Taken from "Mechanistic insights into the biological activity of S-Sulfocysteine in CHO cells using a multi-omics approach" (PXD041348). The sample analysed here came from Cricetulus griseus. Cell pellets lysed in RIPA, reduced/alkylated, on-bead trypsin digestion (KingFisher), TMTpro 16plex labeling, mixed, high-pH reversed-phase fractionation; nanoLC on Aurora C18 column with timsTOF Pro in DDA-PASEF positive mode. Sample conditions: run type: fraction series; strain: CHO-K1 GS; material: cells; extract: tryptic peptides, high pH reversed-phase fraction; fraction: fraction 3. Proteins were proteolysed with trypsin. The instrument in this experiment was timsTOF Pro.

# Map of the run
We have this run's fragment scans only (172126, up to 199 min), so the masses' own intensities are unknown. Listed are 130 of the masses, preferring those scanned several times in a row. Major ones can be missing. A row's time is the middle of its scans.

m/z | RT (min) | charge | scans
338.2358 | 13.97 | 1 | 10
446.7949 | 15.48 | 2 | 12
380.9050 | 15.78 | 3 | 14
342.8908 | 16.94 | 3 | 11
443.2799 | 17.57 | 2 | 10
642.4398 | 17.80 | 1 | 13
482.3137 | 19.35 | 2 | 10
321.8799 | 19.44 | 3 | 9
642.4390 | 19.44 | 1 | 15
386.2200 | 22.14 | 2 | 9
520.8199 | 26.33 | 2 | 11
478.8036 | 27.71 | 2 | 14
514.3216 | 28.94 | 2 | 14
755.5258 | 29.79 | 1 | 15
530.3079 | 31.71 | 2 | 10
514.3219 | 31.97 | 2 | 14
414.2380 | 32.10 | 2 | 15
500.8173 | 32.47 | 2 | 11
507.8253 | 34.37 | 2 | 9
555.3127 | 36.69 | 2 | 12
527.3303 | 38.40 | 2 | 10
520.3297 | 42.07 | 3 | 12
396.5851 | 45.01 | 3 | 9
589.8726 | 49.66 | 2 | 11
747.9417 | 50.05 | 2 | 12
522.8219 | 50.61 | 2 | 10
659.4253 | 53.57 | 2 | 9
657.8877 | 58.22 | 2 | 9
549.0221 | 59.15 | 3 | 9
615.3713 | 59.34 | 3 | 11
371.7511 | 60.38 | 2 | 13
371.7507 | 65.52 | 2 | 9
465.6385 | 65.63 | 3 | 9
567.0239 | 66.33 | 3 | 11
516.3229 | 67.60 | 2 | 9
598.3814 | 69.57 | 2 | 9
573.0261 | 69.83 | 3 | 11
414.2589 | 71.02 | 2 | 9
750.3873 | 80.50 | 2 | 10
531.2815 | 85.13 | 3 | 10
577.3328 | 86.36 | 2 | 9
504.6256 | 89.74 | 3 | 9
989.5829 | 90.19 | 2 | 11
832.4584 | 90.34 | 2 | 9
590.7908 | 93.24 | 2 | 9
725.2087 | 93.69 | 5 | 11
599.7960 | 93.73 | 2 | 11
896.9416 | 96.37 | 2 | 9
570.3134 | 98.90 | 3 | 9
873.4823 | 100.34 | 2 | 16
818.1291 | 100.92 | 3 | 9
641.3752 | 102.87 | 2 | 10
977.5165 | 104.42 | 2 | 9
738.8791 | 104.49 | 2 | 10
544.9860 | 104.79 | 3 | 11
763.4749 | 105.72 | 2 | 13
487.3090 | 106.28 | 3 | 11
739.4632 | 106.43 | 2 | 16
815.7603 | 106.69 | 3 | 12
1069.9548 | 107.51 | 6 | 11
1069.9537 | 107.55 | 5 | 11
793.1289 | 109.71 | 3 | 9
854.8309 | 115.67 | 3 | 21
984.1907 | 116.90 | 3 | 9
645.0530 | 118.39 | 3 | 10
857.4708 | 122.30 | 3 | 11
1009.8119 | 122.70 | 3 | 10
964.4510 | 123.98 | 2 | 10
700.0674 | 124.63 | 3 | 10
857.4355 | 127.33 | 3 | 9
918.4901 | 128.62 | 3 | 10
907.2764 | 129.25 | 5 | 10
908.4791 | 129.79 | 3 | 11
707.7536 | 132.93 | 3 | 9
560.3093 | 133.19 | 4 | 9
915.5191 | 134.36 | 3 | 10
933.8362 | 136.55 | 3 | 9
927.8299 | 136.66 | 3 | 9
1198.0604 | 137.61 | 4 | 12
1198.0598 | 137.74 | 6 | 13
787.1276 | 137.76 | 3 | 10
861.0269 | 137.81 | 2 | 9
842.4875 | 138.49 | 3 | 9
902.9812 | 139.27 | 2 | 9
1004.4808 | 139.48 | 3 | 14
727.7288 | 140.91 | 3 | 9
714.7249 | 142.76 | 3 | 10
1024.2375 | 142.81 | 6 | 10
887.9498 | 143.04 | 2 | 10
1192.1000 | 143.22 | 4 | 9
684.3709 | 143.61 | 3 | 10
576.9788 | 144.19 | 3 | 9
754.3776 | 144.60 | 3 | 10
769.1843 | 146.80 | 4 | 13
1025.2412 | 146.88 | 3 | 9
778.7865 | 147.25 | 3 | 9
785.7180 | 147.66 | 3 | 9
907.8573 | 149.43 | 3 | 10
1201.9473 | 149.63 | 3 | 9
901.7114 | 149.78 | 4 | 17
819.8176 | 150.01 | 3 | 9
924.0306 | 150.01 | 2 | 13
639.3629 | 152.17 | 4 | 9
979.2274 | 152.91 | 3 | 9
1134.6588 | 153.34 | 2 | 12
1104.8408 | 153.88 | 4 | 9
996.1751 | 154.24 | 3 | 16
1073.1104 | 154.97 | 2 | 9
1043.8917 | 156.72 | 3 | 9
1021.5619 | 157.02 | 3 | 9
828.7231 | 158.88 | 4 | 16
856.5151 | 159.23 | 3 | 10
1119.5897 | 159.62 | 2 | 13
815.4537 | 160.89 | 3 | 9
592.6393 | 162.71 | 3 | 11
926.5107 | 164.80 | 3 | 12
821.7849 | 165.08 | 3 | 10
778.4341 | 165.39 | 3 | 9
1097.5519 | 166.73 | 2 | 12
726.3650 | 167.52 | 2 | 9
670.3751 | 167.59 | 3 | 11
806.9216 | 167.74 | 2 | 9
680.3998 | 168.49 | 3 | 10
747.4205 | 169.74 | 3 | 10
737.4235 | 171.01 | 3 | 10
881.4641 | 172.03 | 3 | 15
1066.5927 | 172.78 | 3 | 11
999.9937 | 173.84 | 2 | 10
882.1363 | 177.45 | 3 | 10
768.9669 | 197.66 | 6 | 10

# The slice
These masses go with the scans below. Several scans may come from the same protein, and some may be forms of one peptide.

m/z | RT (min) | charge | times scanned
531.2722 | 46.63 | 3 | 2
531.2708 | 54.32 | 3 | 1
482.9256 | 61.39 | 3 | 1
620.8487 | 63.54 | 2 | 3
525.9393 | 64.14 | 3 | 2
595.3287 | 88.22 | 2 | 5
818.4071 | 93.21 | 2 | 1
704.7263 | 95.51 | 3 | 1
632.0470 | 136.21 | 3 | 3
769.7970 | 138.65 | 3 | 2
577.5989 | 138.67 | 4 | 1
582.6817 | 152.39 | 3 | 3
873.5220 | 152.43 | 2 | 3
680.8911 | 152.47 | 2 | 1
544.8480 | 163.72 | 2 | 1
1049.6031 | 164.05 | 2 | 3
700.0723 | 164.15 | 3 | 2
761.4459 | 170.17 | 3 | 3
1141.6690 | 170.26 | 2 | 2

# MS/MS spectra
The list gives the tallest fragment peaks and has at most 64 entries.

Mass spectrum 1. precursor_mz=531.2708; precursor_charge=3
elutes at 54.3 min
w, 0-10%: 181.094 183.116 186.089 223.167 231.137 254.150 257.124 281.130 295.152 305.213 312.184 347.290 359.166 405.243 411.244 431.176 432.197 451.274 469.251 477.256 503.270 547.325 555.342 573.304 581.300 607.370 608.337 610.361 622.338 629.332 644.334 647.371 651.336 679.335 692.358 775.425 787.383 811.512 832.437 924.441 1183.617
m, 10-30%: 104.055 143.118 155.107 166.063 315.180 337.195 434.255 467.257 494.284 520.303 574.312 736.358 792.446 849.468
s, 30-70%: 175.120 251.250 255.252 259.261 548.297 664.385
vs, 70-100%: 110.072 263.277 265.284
Top hit: [TMTpro]-ENMGQGIM[Oxidation]VHR
How sure: 99%
Close rivals: none found
From: Epoxide hydrolase (LOC100758590, A0A8C2QP60)
Peak annotations: 110.072: Imm-H, 175.120: y1, 295.152: y2-NH3, 305.213: tag ion, 411.244: y3, 434.255: b1, 494.284: y4-CH4SO, 520.303: a2, 548.297: b2, 651.336: a3, 664.385: y6-CH4SO, 679.335: b3, 736.358: b4, 792.446: y7-CH4SO, 849.468: y8-CH4SO

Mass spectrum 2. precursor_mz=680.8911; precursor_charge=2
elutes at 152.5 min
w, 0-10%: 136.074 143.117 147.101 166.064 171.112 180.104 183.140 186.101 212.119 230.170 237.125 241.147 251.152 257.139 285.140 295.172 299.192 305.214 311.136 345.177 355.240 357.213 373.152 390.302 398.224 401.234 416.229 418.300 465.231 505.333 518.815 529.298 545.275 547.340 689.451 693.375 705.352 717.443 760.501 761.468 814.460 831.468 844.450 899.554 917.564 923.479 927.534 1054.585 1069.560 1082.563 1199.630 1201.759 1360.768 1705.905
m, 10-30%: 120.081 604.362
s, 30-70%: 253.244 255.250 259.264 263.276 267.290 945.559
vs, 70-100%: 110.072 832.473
Top hit: [TMTpro]-IEGLDIHFI
How sure: 98%
Close rivals: none found
From: Epoxide hydrolase (LOC100758590, A0A8C2QP60)
Peak annotations: 110.072: Imm-H, 120.081: Imm-F, 143.117: internal GL-CO, 171.112: internal GL, 251.152: internal IH, 305.214: tag ion, 390.302: a1, 416.229: y3, 418.300: b1, 547.340: b2, 604.362: b3, 689.451: a4, 717.443: b4, 832.473: b5, 917.564: a6, 945.559: b6

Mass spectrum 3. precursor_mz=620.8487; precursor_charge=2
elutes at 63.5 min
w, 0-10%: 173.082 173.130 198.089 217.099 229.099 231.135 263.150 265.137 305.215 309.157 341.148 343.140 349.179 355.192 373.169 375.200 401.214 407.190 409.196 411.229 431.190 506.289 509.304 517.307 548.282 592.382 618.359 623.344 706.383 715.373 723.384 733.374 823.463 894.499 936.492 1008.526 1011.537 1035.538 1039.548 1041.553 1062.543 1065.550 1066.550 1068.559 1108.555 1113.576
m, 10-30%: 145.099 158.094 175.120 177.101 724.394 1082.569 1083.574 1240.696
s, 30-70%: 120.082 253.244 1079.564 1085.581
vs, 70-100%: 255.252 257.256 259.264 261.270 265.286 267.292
Top hit: [TMTpro]-GFNTVATAR
How sure: 90%
Close rivals: none found
From: Epoxide hydrolase (LOC100758590, A0A8C2QP60)
Peak annotations: 120.082: Imm-F, 158.094: y1-NH3, 175.120: y1, 305.215: tag ion, 401.214: y4-NH3, 509.304: b2, 517.307: y5, 618.359: y6, 623.344: b3, 706.383: b4-H2O, 715.373: y7-NH3, 724.394: b4, 823.463: b5, 894.499: b6, 1240.696: p

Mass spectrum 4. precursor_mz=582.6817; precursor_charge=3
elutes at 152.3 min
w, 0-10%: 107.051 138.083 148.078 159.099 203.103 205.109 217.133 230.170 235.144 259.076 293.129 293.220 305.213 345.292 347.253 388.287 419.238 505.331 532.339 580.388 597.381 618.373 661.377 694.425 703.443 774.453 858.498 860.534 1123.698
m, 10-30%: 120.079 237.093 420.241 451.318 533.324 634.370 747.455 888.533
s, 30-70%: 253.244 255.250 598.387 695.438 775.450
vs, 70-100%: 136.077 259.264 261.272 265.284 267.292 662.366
Top hit: [TMTpro]-DIELLYPFK[TMTpro]
How sure: 99%
Close rivals: none found
From: Epoxide hydrolase (LOC100758590, A0A8C2QP60)
Peak annotations: 120.079: Imm-F, 136.077: Imm-Y, 305.213: tag ion, 420.241: b1, 451.318: y1, 505.331: a2, 533.324: b2, 598.387: y2, 634.370: a3, 662.366: b3, 695.438: y3, 747.455: a4, 775.450: b4, 858.498: y4, 860.534: a5, 888.533: b5

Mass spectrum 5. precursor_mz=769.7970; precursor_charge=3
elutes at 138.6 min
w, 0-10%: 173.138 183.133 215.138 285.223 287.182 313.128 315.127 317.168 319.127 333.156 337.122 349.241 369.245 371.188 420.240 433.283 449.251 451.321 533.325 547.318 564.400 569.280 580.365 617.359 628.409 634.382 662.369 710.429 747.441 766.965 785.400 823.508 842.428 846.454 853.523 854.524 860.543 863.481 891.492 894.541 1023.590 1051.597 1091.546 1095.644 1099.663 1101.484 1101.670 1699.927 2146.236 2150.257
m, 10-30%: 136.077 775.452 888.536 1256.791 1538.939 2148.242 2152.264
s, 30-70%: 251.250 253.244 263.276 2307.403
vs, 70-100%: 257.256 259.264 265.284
Relative to scan 4, this peptide measures about 561.35 Da heavier. The peaks in common include scan 4's b1, b2, b3, b4, b5 and y1. Shifted by that mass: scan 4's y3 to 1256.791 (y5 here).
Top hit: [TMTpro]-DIELLYPFK[TMTpro]EK[TMTpro]
How sure: 90%
Close rivals: none found
From: Epoxide hydrolase (LOC100758590, A0A8C2QP60)
Peak annotations: 136.077: Imm-Y, 420.240: b1, 451.321: y1, 533.325: b2, 580.365: y2, 634.382: a3, 662.369: b3, 710.429: y6(2+), 766.965: y7(2+), 775.452: b4, 823.508: y8(2+), 860.543: a5, 888.536: b5, 1051.597: b6, 1256.791: y5

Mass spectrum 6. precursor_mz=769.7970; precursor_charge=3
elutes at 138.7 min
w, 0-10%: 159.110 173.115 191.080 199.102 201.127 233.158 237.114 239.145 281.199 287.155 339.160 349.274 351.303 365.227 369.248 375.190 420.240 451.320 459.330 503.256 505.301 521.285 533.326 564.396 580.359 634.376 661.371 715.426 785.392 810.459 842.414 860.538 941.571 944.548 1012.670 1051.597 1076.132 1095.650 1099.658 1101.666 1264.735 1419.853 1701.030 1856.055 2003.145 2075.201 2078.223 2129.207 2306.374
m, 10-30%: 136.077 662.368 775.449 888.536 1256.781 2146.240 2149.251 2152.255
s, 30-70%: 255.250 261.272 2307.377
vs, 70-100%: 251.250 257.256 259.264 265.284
The same precursor as scan 5 and at about the same time. Recurring here: scan 5's b2, b3, b4, b5, b6, y1, y2 and y5.
Top hit: [TMTpro]-DIELLYPFK[TMTpro]EK[TMTpro]
How sure: 90%
Close rivals: none found
From: Epoxide hydrolase (LOC100758590, A0A8C2QP60)
Peak annotations: 136.077: Imm-Y, 420.240: b1, 451.320: y1, 533.326: b2, 580.359: y2, 634.376: a3, 662.368: b3, 775.449: b4, 860.538: a5, 888.536: b5, 1012.670: y3, 1051.597: b6, 1256.781: y5, 1419.853: y6, 2307.377: p

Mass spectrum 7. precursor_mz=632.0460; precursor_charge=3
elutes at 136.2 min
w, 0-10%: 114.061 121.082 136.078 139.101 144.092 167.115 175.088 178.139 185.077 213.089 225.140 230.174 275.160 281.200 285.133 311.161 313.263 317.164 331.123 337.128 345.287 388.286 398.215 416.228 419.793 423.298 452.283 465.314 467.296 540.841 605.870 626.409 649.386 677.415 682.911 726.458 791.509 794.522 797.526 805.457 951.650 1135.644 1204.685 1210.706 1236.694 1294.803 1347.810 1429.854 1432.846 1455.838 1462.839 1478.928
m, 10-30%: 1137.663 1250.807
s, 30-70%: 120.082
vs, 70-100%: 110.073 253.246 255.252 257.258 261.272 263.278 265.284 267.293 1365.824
Relative to scan 2, this peptide measures about 533.35 Da heavier. The peaks in common include scan 2's y3. Moved by the same mass: that scan's b1 to 951.650 (b3 here), b4 to 1250.807 (b6 here), b5 to 1365.824 (b7 here), b6 to 1478.928 (b8 here).
Top hit: [TMTpro]-TK[TMTpro]IEGLDIHFI
How sure: 95%
Close rivals: none found
From: Epoxide hydrolase (LOC100758590, A0A8C2QP60)
Peak annotations: 110.073: Imm-H, 120.082: Imm-F, 416.228: y3, 419.793: b2(2+), 540.841: b4(2+), 951.650: b3, 1250.807: b6, 1347.810: b7-H2O, 1365.824: b7, 1478.928: b8

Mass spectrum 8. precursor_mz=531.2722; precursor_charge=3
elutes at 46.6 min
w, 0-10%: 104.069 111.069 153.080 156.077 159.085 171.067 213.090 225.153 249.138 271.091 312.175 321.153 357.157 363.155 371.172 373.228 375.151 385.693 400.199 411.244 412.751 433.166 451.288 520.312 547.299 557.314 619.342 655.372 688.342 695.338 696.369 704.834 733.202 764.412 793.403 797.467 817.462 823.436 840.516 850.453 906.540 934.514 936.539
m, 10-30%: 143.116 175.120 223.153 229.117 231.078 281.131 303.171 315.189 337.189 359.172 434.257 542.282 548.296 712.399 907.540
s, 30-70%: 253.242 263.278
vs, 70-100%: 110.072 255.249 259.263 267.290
The same precursor as scan 1, but 8 min earlier. A modification may sit on another residue here, which would move the fragments between the two sites. Shared peaks include that scan's b1, b2, y1 and y3.
Top hit: [TMTpro]-ENM[Oxidation]GQGIMVHR
How sure: 99%
Close rivals: none found
From: Epoxide hydrolase (LOC100758590, A0A8C2QP60)
Peak annotations: 110.072: Imm-H, 175.120: y1, 312.175: y2, 411.244: y3, 434.257: b1, 520.312: a2, 542.282: y4, 548.296: b2, 655.372: y5, 695.338: b3, 712.399: y6, 823.436: y7-NH3

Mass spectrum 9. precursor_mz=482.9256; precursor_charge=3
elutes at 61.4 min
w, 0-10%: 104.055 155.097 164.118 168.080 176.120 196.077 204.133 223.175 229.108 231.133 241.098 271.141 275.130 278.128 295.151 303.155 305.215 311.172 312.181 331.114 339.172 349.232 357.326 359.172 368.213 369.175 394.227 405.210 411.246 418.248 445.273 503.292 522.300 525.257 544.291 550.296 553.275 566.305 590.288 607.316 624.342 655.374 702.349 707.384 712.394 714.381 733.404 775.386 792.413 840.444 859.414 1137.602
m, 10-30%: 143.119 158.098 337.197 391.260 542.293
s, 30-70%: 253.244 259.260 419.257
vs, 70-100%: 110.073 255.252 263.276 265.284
Against scan 8, the neutral mass is about 145.04 Da lighter. The peaks in common include that scan's y2, y3, y4, y5 and y6. Shifted by that mass: scan 8's b3 to 550.296 (b2 here).
Top hit: [TMTpro]-NMGQGIMVHR
How sure: 99%
Close rivals: none found
From: Epoxide hydrolase (LOC100758590, A0A8C2QP60)
Peak annotations: 104.055: Imm-M, 110.073: Imm-H, 295.151: y2-NH3, 305.215: tag ion, 312.181: y2, 391.260: a1, 394.227: y3-NH3, 411.246: y3, 419.257: b1, 522.300: a2, 525.257: y4-NH3, 542.293: y4, 550.296: b2, 590.288: b3-NH3, 607.316: b3, 655.374: y5, 712.394: y6, 775.386: b5-NH3, 792.413: b5, 840.444: y7

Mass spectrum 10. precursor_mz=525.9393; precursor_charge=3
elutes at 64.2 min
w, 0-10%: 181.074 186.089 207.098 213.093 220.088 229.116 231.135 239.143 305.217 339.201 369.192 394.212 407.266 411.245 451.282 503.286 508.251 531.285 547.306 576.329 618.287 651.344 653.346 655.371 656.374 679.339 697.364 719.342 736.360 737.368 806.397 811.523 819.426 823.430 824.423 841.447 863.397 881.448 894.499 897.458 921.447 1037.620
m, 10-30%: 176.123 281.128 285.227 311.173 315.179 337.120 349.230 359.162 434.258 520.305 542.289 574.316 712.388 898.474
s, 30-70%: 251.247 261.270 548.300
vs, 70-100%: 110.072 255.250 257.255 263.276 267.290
Compared with scan 1, the neutral mass is about 15.99 Da lighter. Shared peaks include that scan's b1, b2, b3, b4 and y3.
Top hit: [TMTpro]-ENMGQGIMVHR
How sure: 99%
Close rivals: none found
From: Epoxide hydrolase (LOC100758590, A0A8C2QP60)
Peak annotations: 110.072: Imm-H, 394.212: y3-NH3, 411.245: y3, 434.258: b1, 520.305: a2, 542.289: y4, 548.300: b2, 651.344: a3, 655.371: y5, 679.339: b3, 712.388: y6, 719.342: b4-NH3, 736.360: b4, 823.430: y7-NH3, 897.458: y8, 921.447: b6

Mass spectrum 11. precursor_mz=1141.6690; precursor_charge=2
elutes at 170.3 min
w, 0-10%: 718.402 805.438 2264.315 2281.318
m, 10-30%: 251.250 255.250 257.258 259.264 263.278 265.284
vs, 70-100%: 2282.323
Top hit: [TMTpro]-ALNDSPVGLAAYILEK[TMTpro]
How sure: 60%
Close rivals: something unlisted, 40%
From: Epoxide hydrolase (LOC100758590, A0A8C2QP60), if the peptide is right
Peak annotations: 718.402: b4, 805.438: b5, 2282.323: p

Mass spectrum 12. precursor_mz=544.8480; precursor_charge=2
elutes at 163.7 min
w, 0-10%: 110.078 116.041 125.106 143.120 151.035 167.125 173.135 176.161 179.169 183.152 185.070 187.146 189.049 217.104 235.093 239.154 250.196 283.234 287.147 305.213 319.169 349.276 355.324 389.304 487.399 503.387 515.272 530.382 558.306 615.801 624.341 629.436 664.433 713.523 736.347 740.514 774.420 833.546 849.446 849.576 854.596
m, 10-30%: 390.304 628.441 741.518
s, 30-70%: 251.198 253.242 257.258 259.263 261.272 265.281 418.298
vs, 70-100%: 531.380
Top hit: [TMTpro]-IIPLLTD
How sure: 90%
Close rivals: none found
From: Epoxide hydrolase (LOC100758590, A0A8C2QP60)
Peak annotations: 235.093: y2, 305.213: tag ion, 390.304: a1, 418.298: b1, 503.387: a2, 531.380: b2, 558.306: y5, 628.441: b3, 713.523: a4, 741.518: b4, 854.596: b5

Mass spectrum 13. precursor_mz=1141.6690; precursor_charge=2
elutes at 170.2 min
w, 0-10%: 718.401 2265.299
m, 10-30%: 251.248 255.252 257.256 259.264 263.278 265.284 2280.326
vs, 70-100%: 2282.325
Top hit: [TMTpro]-ALNDSPVGLAAYILEK[TMTpro]
How sure: 60%
Close rivals: something unlisted, 40%
From: Epoxide hydrolase (LOC100758590, A0A8C2QP60), if the peptide is right
Peak annotations: 718.401: b4, 2282.325: p

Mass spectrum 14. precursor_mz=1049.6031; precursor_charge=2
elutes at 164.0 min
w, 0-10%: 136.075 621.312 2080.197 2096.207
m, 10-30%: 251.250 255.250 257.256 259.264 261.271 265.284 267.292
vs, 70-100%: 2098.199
Top hit: [TMTpro]-NDSPVGLAAYILEK[TMTpro]
How sure: 60%
Close rivals: something unlisted, 40%
From: Epoxide hydrolase (LOC100758590, A0A8C2QP60), if the peptide is right
Peak annotations: 136.075: Imm-Y, 621.312: b3, 2098.199: p

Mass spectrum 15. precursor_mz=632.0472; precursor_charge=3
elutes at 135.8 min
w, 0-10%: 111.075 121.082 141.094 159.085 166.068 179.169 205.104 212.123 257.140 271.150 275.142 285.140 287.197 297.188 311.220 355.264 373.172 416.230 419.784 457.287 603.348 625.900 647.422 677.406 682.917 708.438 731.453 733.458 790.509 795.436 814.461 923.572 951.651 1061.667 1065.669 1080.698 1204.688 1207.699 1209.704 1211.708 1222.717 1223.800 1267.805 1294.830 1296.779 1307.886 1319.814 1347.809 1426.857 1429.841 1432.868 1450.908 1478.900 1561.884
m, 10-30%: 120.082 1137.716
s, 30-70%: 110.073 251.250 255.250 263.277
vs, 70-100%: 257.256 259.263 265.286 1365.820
The same precursor as scan 7 and at about the same time. The peaks in common include scan 7's b2(2+), b3, b7, b8 and y3.
Top hit: [TMTpro]-TK[TMTpro]IEGLDIHFI
How sure: 98%
Close rivals: none found
From: Epoxide hydrolase (LOC100758590, A0A8C2QP60)
Peak annotations: 110.073: Imm-H, 111.075: Imm-H iso1, 120.082: Imm-F, 416.230: y3, 419.784: b2(2+), 625.900: b6(2+), 731.453: b8-NH3(2+), 814.461: y7, 951.651: b3, 1080.698: b4, 1137.716: b5, 1347.809: b7-H2O, 1365.820: b7, 1450.908: a8, 1478.900: b8

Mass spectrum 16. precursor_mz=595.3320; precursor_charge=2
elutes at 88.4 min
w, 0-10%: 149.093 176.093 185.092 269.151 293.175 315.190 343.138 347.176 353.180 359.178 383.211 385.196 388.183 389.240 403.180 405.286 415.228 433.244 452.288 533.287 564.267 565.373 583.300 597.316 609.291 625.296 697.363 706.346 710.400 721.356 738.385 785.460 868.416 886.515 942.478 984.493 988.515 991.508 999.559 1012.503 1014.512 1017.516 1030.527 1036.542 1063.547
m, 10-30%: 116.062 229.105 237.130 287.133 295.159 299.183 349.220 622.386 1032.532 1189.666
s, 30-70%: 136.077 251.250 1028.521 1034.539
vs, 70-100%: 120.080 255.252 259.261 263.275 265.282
Top hit: [TMTpro]-FLGYTER
How sure: 99%
Close rivals: none found
From: Epoxide hydrolase (LOC100758590, A0A8C2QP60)
Peak annotations: 120.080: Imm-F, 136.077: Imm-Y, 388.183: y3-NH3, 452.288: b1, 565.373: b2, 625.296: y5, 721.356: y6-NH3, 738.385: y6, 785.460: b4, 886.515: b5, 1189.666: p

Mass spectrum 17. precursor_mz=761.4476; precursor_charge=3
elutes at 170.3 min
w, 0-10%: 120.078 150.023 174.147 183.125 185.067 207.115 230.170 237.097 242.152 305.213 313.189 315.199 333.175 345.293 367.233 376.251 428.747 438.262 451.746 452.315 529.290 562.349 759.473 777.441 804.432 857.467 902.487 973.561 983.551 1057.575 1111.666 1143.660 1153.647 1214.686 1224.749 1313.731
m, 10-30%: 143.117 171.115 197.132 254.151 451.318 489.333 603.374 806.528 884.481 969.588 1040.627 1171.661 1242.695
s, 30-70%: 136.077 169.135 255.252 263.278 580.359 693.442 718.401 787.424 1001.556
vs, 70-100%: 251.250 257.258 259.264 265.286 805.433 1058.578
Top hit: [TMTpro]-ALNDSPVGLAAYILEK[TMTpro]
How sure: 99%
Close rivals: none found
From: Epoxide hydrolase (LOC100758590, A0A8C2QP60)
Peak annotations: 136.077: Imm-Y, 254.151: internal PVG, 305.213: tag ion, 367.233: internal PVGL, 376.251: b1, 451.318: y1, 489.333: b2, 562.349: y2-H2O, 580.359: y2, 603.374: b3, 693.442: y3, 718.401: b4, 777.441: a5, 787.424: b5-H2O, 805.433: b5, 806.528: y4, 884.481: b6-H2O, 902.487: b6, 969.588: y5, 973.561: a7, 983.551: b7-H2O, 1001.556: b7, 1040.627: y6, 1058.578: b8, 1111.666: y7, 1143.660: a9, 1153.647: b9-H2O, 1171.661: b9, 1224.749: y8, 1242.695: b10, 1313.731: b11

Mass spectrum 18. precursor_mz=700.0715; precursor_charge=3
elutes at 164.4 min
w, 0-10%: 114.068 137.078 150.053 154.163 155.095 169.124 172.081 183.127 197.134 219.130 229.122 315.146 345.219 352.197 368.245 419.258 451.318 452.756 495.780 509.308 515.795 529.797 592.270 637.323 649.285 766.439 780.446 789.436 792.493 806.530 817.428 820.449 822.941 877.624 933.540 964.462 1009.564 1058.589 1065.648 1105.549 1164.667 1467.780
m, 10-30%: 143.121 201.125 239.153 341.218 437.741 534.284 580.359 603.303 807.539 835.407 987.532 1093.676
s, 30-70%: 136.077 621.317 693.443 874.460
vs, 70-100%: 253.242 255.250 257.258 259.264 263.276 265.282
Against scan 17, the neutral mass is about 184.13 Da lighter. Shared peaks include that scan's y1, y2, y3 and y4. Shifted by that mass: that scan's b4 to 534.284 (b2 here), b5 to 621.317 (b3 here), b7 to 817.428 (b5 here), b8 to 874.460 (b6 here), b9 to 987.532 (b7 here).
Top hit: [TMTpro]-NDSPVGLAAYILEK[TMTpro]
How sure: 99%
Close rivals: none found
From: Epoxide hydrolase (LOC100758590, A0A8C2QP60)
Peak annotations: 136.077: Imm-Y, 341.218: internal VGLA, 419.258: b1, 451.318: y1, 509.308: internal PVGLAA, 534.284: b2, 580.359: y2, 603.303: b3-H2O, 621.317: b3, 693.443: y3, 806.530: y4, 817.428: b5, 874.460: b6, 987.532: b7, 1058.589: b8, 1093.676: y7-H2O

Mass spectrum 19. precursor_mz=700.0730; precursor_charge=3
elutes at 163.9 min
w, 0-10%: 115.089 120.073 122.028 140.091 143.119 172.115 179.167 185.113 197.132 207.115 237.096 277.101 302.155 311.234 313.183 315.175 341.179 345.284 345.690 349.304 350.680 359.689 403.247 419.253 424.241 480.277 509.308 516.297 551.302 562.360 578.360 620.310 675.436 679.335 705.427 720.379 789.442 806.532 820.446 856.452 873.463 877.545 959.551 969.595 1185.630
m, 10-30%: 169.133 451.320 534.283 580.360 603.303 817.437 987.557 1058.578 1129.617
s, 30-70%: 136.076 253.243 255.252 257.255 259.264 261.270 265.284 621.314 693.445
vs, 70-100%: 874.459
Same precursor as scan 18 and at about the same time. Shared peaks include that scan's b3, b5, b6, b8, y1, y2, y3 and y4.
Top hit: [TMTpro]-NDSPVGLAAYILEK[TMTpro]
How sure: 99%
Close rivals: none found
From: Epoxide hydrolase (LOC100758590, A0A8C2QP60)
Peak annotations: 136.076: Imm-Y, 341.179: internal SPVG, 419.253: b1, 451.320: y1, 509.308: internal PVGLAA, 534.283: b2, 580.360: y2, 603.303: b3-H2O, 621.314: b3, 675.436: y3-H2O, 693.445: y3, 789.442: a5, 806.532: y4, 817.437: b5, 856.452: b6-H2O, 874.459: b6, 969.595: y5, 1058.578: b8, 1129.617: b9

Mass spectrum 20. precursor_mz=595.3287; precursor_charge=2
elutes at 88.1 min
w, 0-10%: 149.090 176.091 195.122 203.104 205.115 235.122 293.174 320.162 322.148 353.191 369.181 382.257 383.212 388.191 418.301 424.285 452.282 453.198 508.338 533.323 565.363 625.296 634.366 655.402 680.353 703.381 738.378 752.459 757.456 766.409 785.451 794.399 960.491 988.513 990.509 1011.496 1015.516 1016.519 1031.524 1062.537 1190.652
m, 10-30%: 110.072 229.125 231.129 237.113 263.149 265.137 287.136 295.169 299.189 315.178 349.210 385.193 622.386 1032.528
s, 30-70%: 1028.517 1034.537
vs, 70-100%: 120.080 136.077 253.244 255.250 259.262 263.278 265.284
The same precursor as scan 16 and at about the same time. Recurring here: that scan's b1, b2, b4, y5 and y6.
Top hit: [TMTpro]-FLGYTER
How sure: 95%
Close rivals: none found
From: Epoxide hydrolase (LOC100758590, A0A8C2QP60)
Peak annotations: 120.080: Imm-F, 136.077: Imm-Y, 287.136: y2-NH3, 424.285: a1, 452.282: b1, 565.363: b2, 622.386: b3, 625.296: y5, 738.378: y6, 757.456: a4, 785.451: b4

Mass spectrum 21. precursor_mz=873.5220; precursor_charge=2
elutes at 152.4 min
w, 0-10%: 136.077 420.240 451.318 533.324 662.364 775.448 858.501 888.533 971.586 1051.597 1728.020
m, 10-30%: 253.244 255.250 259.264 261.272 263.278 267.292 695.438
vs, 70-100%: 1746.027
Same neutral mass as scan 4, at another charge and at about the same time. The peaks in common include scan 4's b1, b2, b3, b4, b5, y1, y3 and y4.
Top hit: [TMTpro]-DIELLYPFK[TMTpro]
How sure: 99%
Close rivals: none found
From: Epoxide hydrolase (LOC100758590, A0A8C2QP60)
Peak annotations: 136.077: Imm-Y, 420.240: b1, 451.318: y1, 533.324: b2, 662.364: b3, 695.438: y3, 775.448: b4, 858.501: y4, 888.533: b5, 971.586: y5, 1051.597: b6, 1746.027: p

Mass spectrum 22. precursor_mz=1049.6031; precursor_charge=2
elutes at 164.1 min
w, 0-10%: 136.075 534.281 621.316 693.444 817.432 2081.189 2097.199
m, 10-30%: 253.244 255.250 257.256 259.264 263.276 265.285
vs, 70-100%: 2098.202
Same neutral mass as scan 18, in a different charge state and at about the same time. Recurring here: scan 18's b2, b3, b5 and y3.
Top hit: [TMTpro]-NDSPVGLAAYILEK[TMTpro]
How sure: 90%
Close rivals: none found
From: Epoxide hydrolase (LOC100758590, A0A8C2QP60)
Peak annotations: 136.075: Imm-Y, 534.281: b2, 621.316: b3, 693.444: y3, 817.432: b5, 2098.202: p

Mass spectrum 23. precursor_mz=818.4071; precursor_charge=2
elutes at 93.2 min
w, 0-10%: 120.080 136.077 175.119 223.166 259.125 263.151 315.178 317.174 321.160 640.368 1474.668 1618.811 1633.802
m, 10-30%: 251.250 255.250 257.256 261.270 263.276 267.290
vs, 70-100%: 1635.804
Top hit: [TMTpro]-FSTWTNQEYR
How sure: 60%
Close rivals: something unlisted, 40%
From: a variant or close relative of Epoxide hydrolase (LOC100758590, A0A8C2QP60), if the peptide is right
Peak annotations: 120.080: Imm-F, 136.077: Imm-Y, 175.119: y1, 321.160: y2-NH3, 640.368: b3, 1635.804: p

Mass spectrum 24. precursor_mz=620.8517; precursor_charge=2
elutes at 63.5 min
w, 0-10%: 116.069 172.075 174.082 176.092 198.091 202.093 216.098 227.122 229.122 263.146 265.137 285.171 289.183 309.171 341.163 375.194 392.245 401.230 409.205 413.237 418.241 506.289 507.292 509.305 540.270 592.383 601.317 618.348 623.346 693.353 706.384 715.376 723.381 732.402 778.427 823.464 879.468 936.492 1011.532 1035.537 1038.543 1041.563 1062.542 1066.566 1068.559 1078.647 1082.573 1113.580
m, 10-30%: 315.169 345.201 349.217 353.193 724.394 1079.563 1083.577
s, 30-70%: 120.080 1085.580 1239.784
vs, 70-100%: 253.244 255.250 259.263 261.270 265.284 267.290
Same precursor as scan 3 and at about the same time. The peaks in common include scan 3's b2, b3, b4 and b5.
Top hit: [TMTpro]-GFNTVATAR
How sure: 90%
Close rivals: none found
From: Epoxide hydrolase (LOC100758590, A0A8C2QP60)
Peak annotations: 120.080: Imm-F, 418.241: y4, 509.305: b2, 623.346: b3, 706.384: b4-H2O, 715.376: y7-NH3, 724.394: b4, 732.402: y7, 823.464: b5, 879.468: y8

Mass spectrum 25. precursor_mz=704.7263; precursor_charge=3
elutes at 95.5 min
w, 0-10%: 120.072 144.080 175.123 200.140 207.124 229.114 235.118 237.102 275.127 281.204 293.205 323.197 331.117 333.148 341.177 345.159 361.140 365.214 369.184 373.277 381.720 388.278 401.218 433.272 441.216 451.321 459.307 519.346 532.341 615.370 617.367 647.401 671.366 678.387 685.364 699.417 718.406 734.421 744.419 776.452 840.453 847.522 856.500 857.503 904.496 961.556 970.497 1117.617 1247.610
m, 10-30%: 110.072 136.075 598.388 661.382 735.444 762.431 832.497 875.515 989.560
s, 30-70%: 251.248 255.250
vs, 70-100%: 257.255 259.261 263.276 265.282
Top hit: [TMTpro]-QVETLNQYPHFK[TMTpro]
How sure: 99%
Close rivals: none found
From: Epoxide hydrolase (LOC100758590, A0A8C2QP60)
Peak annotations: 110.072: Imm-H, 136.075: Imm-Y, 433.272: b1, 451.321: y1, 532.341: b2, 598.388: y2, 661.382: b3, 735.444: y3, 744.419: b4-H2O, 762.431: b4, 832.497: y4, 840.453: y11(2+), 847.522: a5, 857.503: b5-H2O, 875.515: b5, 989.560: b6, 1117.617: b7

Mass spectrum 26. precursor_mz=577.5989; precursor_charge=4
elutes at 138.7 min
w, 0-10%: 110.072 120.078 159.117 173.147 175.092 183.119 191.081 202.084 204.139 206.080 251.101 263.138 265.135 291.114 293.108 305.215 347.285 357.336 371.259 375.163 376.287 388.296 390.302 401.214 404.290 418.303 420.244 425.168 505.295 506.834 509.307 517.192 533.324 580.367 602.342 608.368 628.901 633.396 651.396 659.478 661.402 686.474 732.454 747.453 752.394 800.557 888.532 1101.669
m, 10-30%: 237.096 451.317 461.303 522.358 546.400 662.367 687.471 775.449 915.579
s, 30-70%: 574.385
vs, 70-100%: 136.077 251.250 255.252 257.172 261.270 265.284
The same neutral mass as scan 5, at another charge and at about the same time. The peaks in common include scan 5's b1, b2, b3, b4, b5, y1 and y2.
Top hit: [TMTpro]-DIELLYPFK[TMTpro]EK[TMTpro]
How sure: 99%
Close rivals: none found
From: Epoxide hydrolase (LOC100758590, A0A8C2QP60)
Peak annotations: 120.078: Imm-F, 136.077: Imm-Y, 305.215: tag ion, 420.244: b1, 451.317: y1, 506.834: y3(2+), 533.324: b2, 580.367: y2, 628.901: y5(2+), 662.367: b3, 747.453: a4, 775.449: b4, 888.532: b5
Looks chimeric with: [TMTpro]-VGLLLDYEAK[TMTpro] [z=3] - 461.303: b2, 522.358: y2, 574.385: b3, 651.396: y3, 687.471: b4, 800.557: b5, 915.579: b6

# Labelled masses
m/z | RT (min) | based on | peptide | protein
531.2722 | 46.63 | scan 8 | [TMTpro]-ENM[Oxidation]GQGIMVHR | Epoxide hydrolase (A0A8C2QP60)
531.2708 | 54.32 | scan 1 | [TMTpro]-ENMGQGIM[Oxidation]VHR | Epoxide hydrolase (A0A8C2QP60)
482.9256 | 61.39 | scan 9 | [TMTpro]-NMGQGIMVHR | Epoxide hydrolase (A0A8C2QP60)
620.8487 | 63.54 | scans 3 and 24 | [TMTpro]-GFNTVATAR | Epoxide hydrolase (A0A8C2QP60)
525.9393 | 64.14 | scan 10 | [TMTpro]-ENMGQGIMVHR | Epoxide hydrolase (A0A8C2QP60)
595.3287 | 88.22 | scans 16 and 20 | [TMTpro]-FLGYTER | Epoxide hydrolase (A0A8C2QP60)
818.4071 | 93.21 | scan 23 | [TMTpro]-FSTWTNQEYR (uncertain) | a variant or close relative of Epoxide hydrolase (A0A8C2QP60), if the peptide is right
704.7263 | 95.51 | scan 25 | [TMTpro]-QVETLNQYPHFK[TMTpro] | Epoxide hydrolase (A0A8C2QP60)
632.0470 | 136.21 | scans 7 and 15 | [TMTpro]-TK[TMTpro]IEGLDIHFI | Epoxide hydrolase (A0A8C2QP60)
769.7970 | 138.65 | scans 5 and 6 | [TMTpro]-DIELLYPFK[TMTpro]EK[TMTpro] | Epoxide hydrolase (A0A8C2QP60)
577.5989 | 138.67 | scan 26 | [TMTpro]-DIELLYPFK[TMTpro]EK[TMTpro] | Epoxide hydrolase (A0A8C2QP60)
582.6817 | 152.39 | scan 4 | [TMTpro]-DIELLYPFK[TMTpro] | Epoxide hydrolase (A0A8C2QP60)
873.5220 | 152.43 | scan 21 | [TMTpro]-DIELLYPFK[TMTpro] | Epoxide hydrolase (A0A8C2QP60)
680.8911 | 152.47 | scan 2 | [TMTpro]-IEGLDIHFI | Epoxide hydrolase (A0A8C2QP60)
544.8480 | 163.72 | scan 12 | [TMTpro]-IIPLLTD | Epoxide hydrolase (A0A8C2QP60)
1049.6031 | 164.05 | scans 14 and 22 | [TMTpro]-NDSPVGLAAYILEK[TMTpro] | Epoxide hydrolase (A0A8C2QP60)
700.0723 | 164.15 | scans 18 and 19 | [TMTpro]-NDSPVGLAAYILEK[TMTpro] | Epoxide hydrolase (A0A8C2QP60)
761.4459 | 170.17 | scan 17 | [TMTpro]-ALNDSPVGLAAYILEK[TMTpro] | Epoxide hydrolase (A0A8C2QP60)
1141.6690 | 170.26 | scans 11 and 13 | [TMTpro]-ALNDSPVGLAAYILEK[TMTpro] (uncertain) | Epoxide hydrolase (A0A8C2QP60), if the peptide is right

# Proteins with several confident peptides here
- Scans 1, 2, 3, 4, 5, 6, 7, 8, 9, 10, 12, 15, 16, 17, 18, 19, 20, 21, 22, 24, 25 and 26: 12 peptides of Epoxide hydrolase (LOC100758590, A0A8C2QP60). These scans cover residues 106-128, 160-166, 198-206, 271-288, 313-328 and 376-386 of its 455 residues. Scans 11, 13, 14 and 23 may belong here too.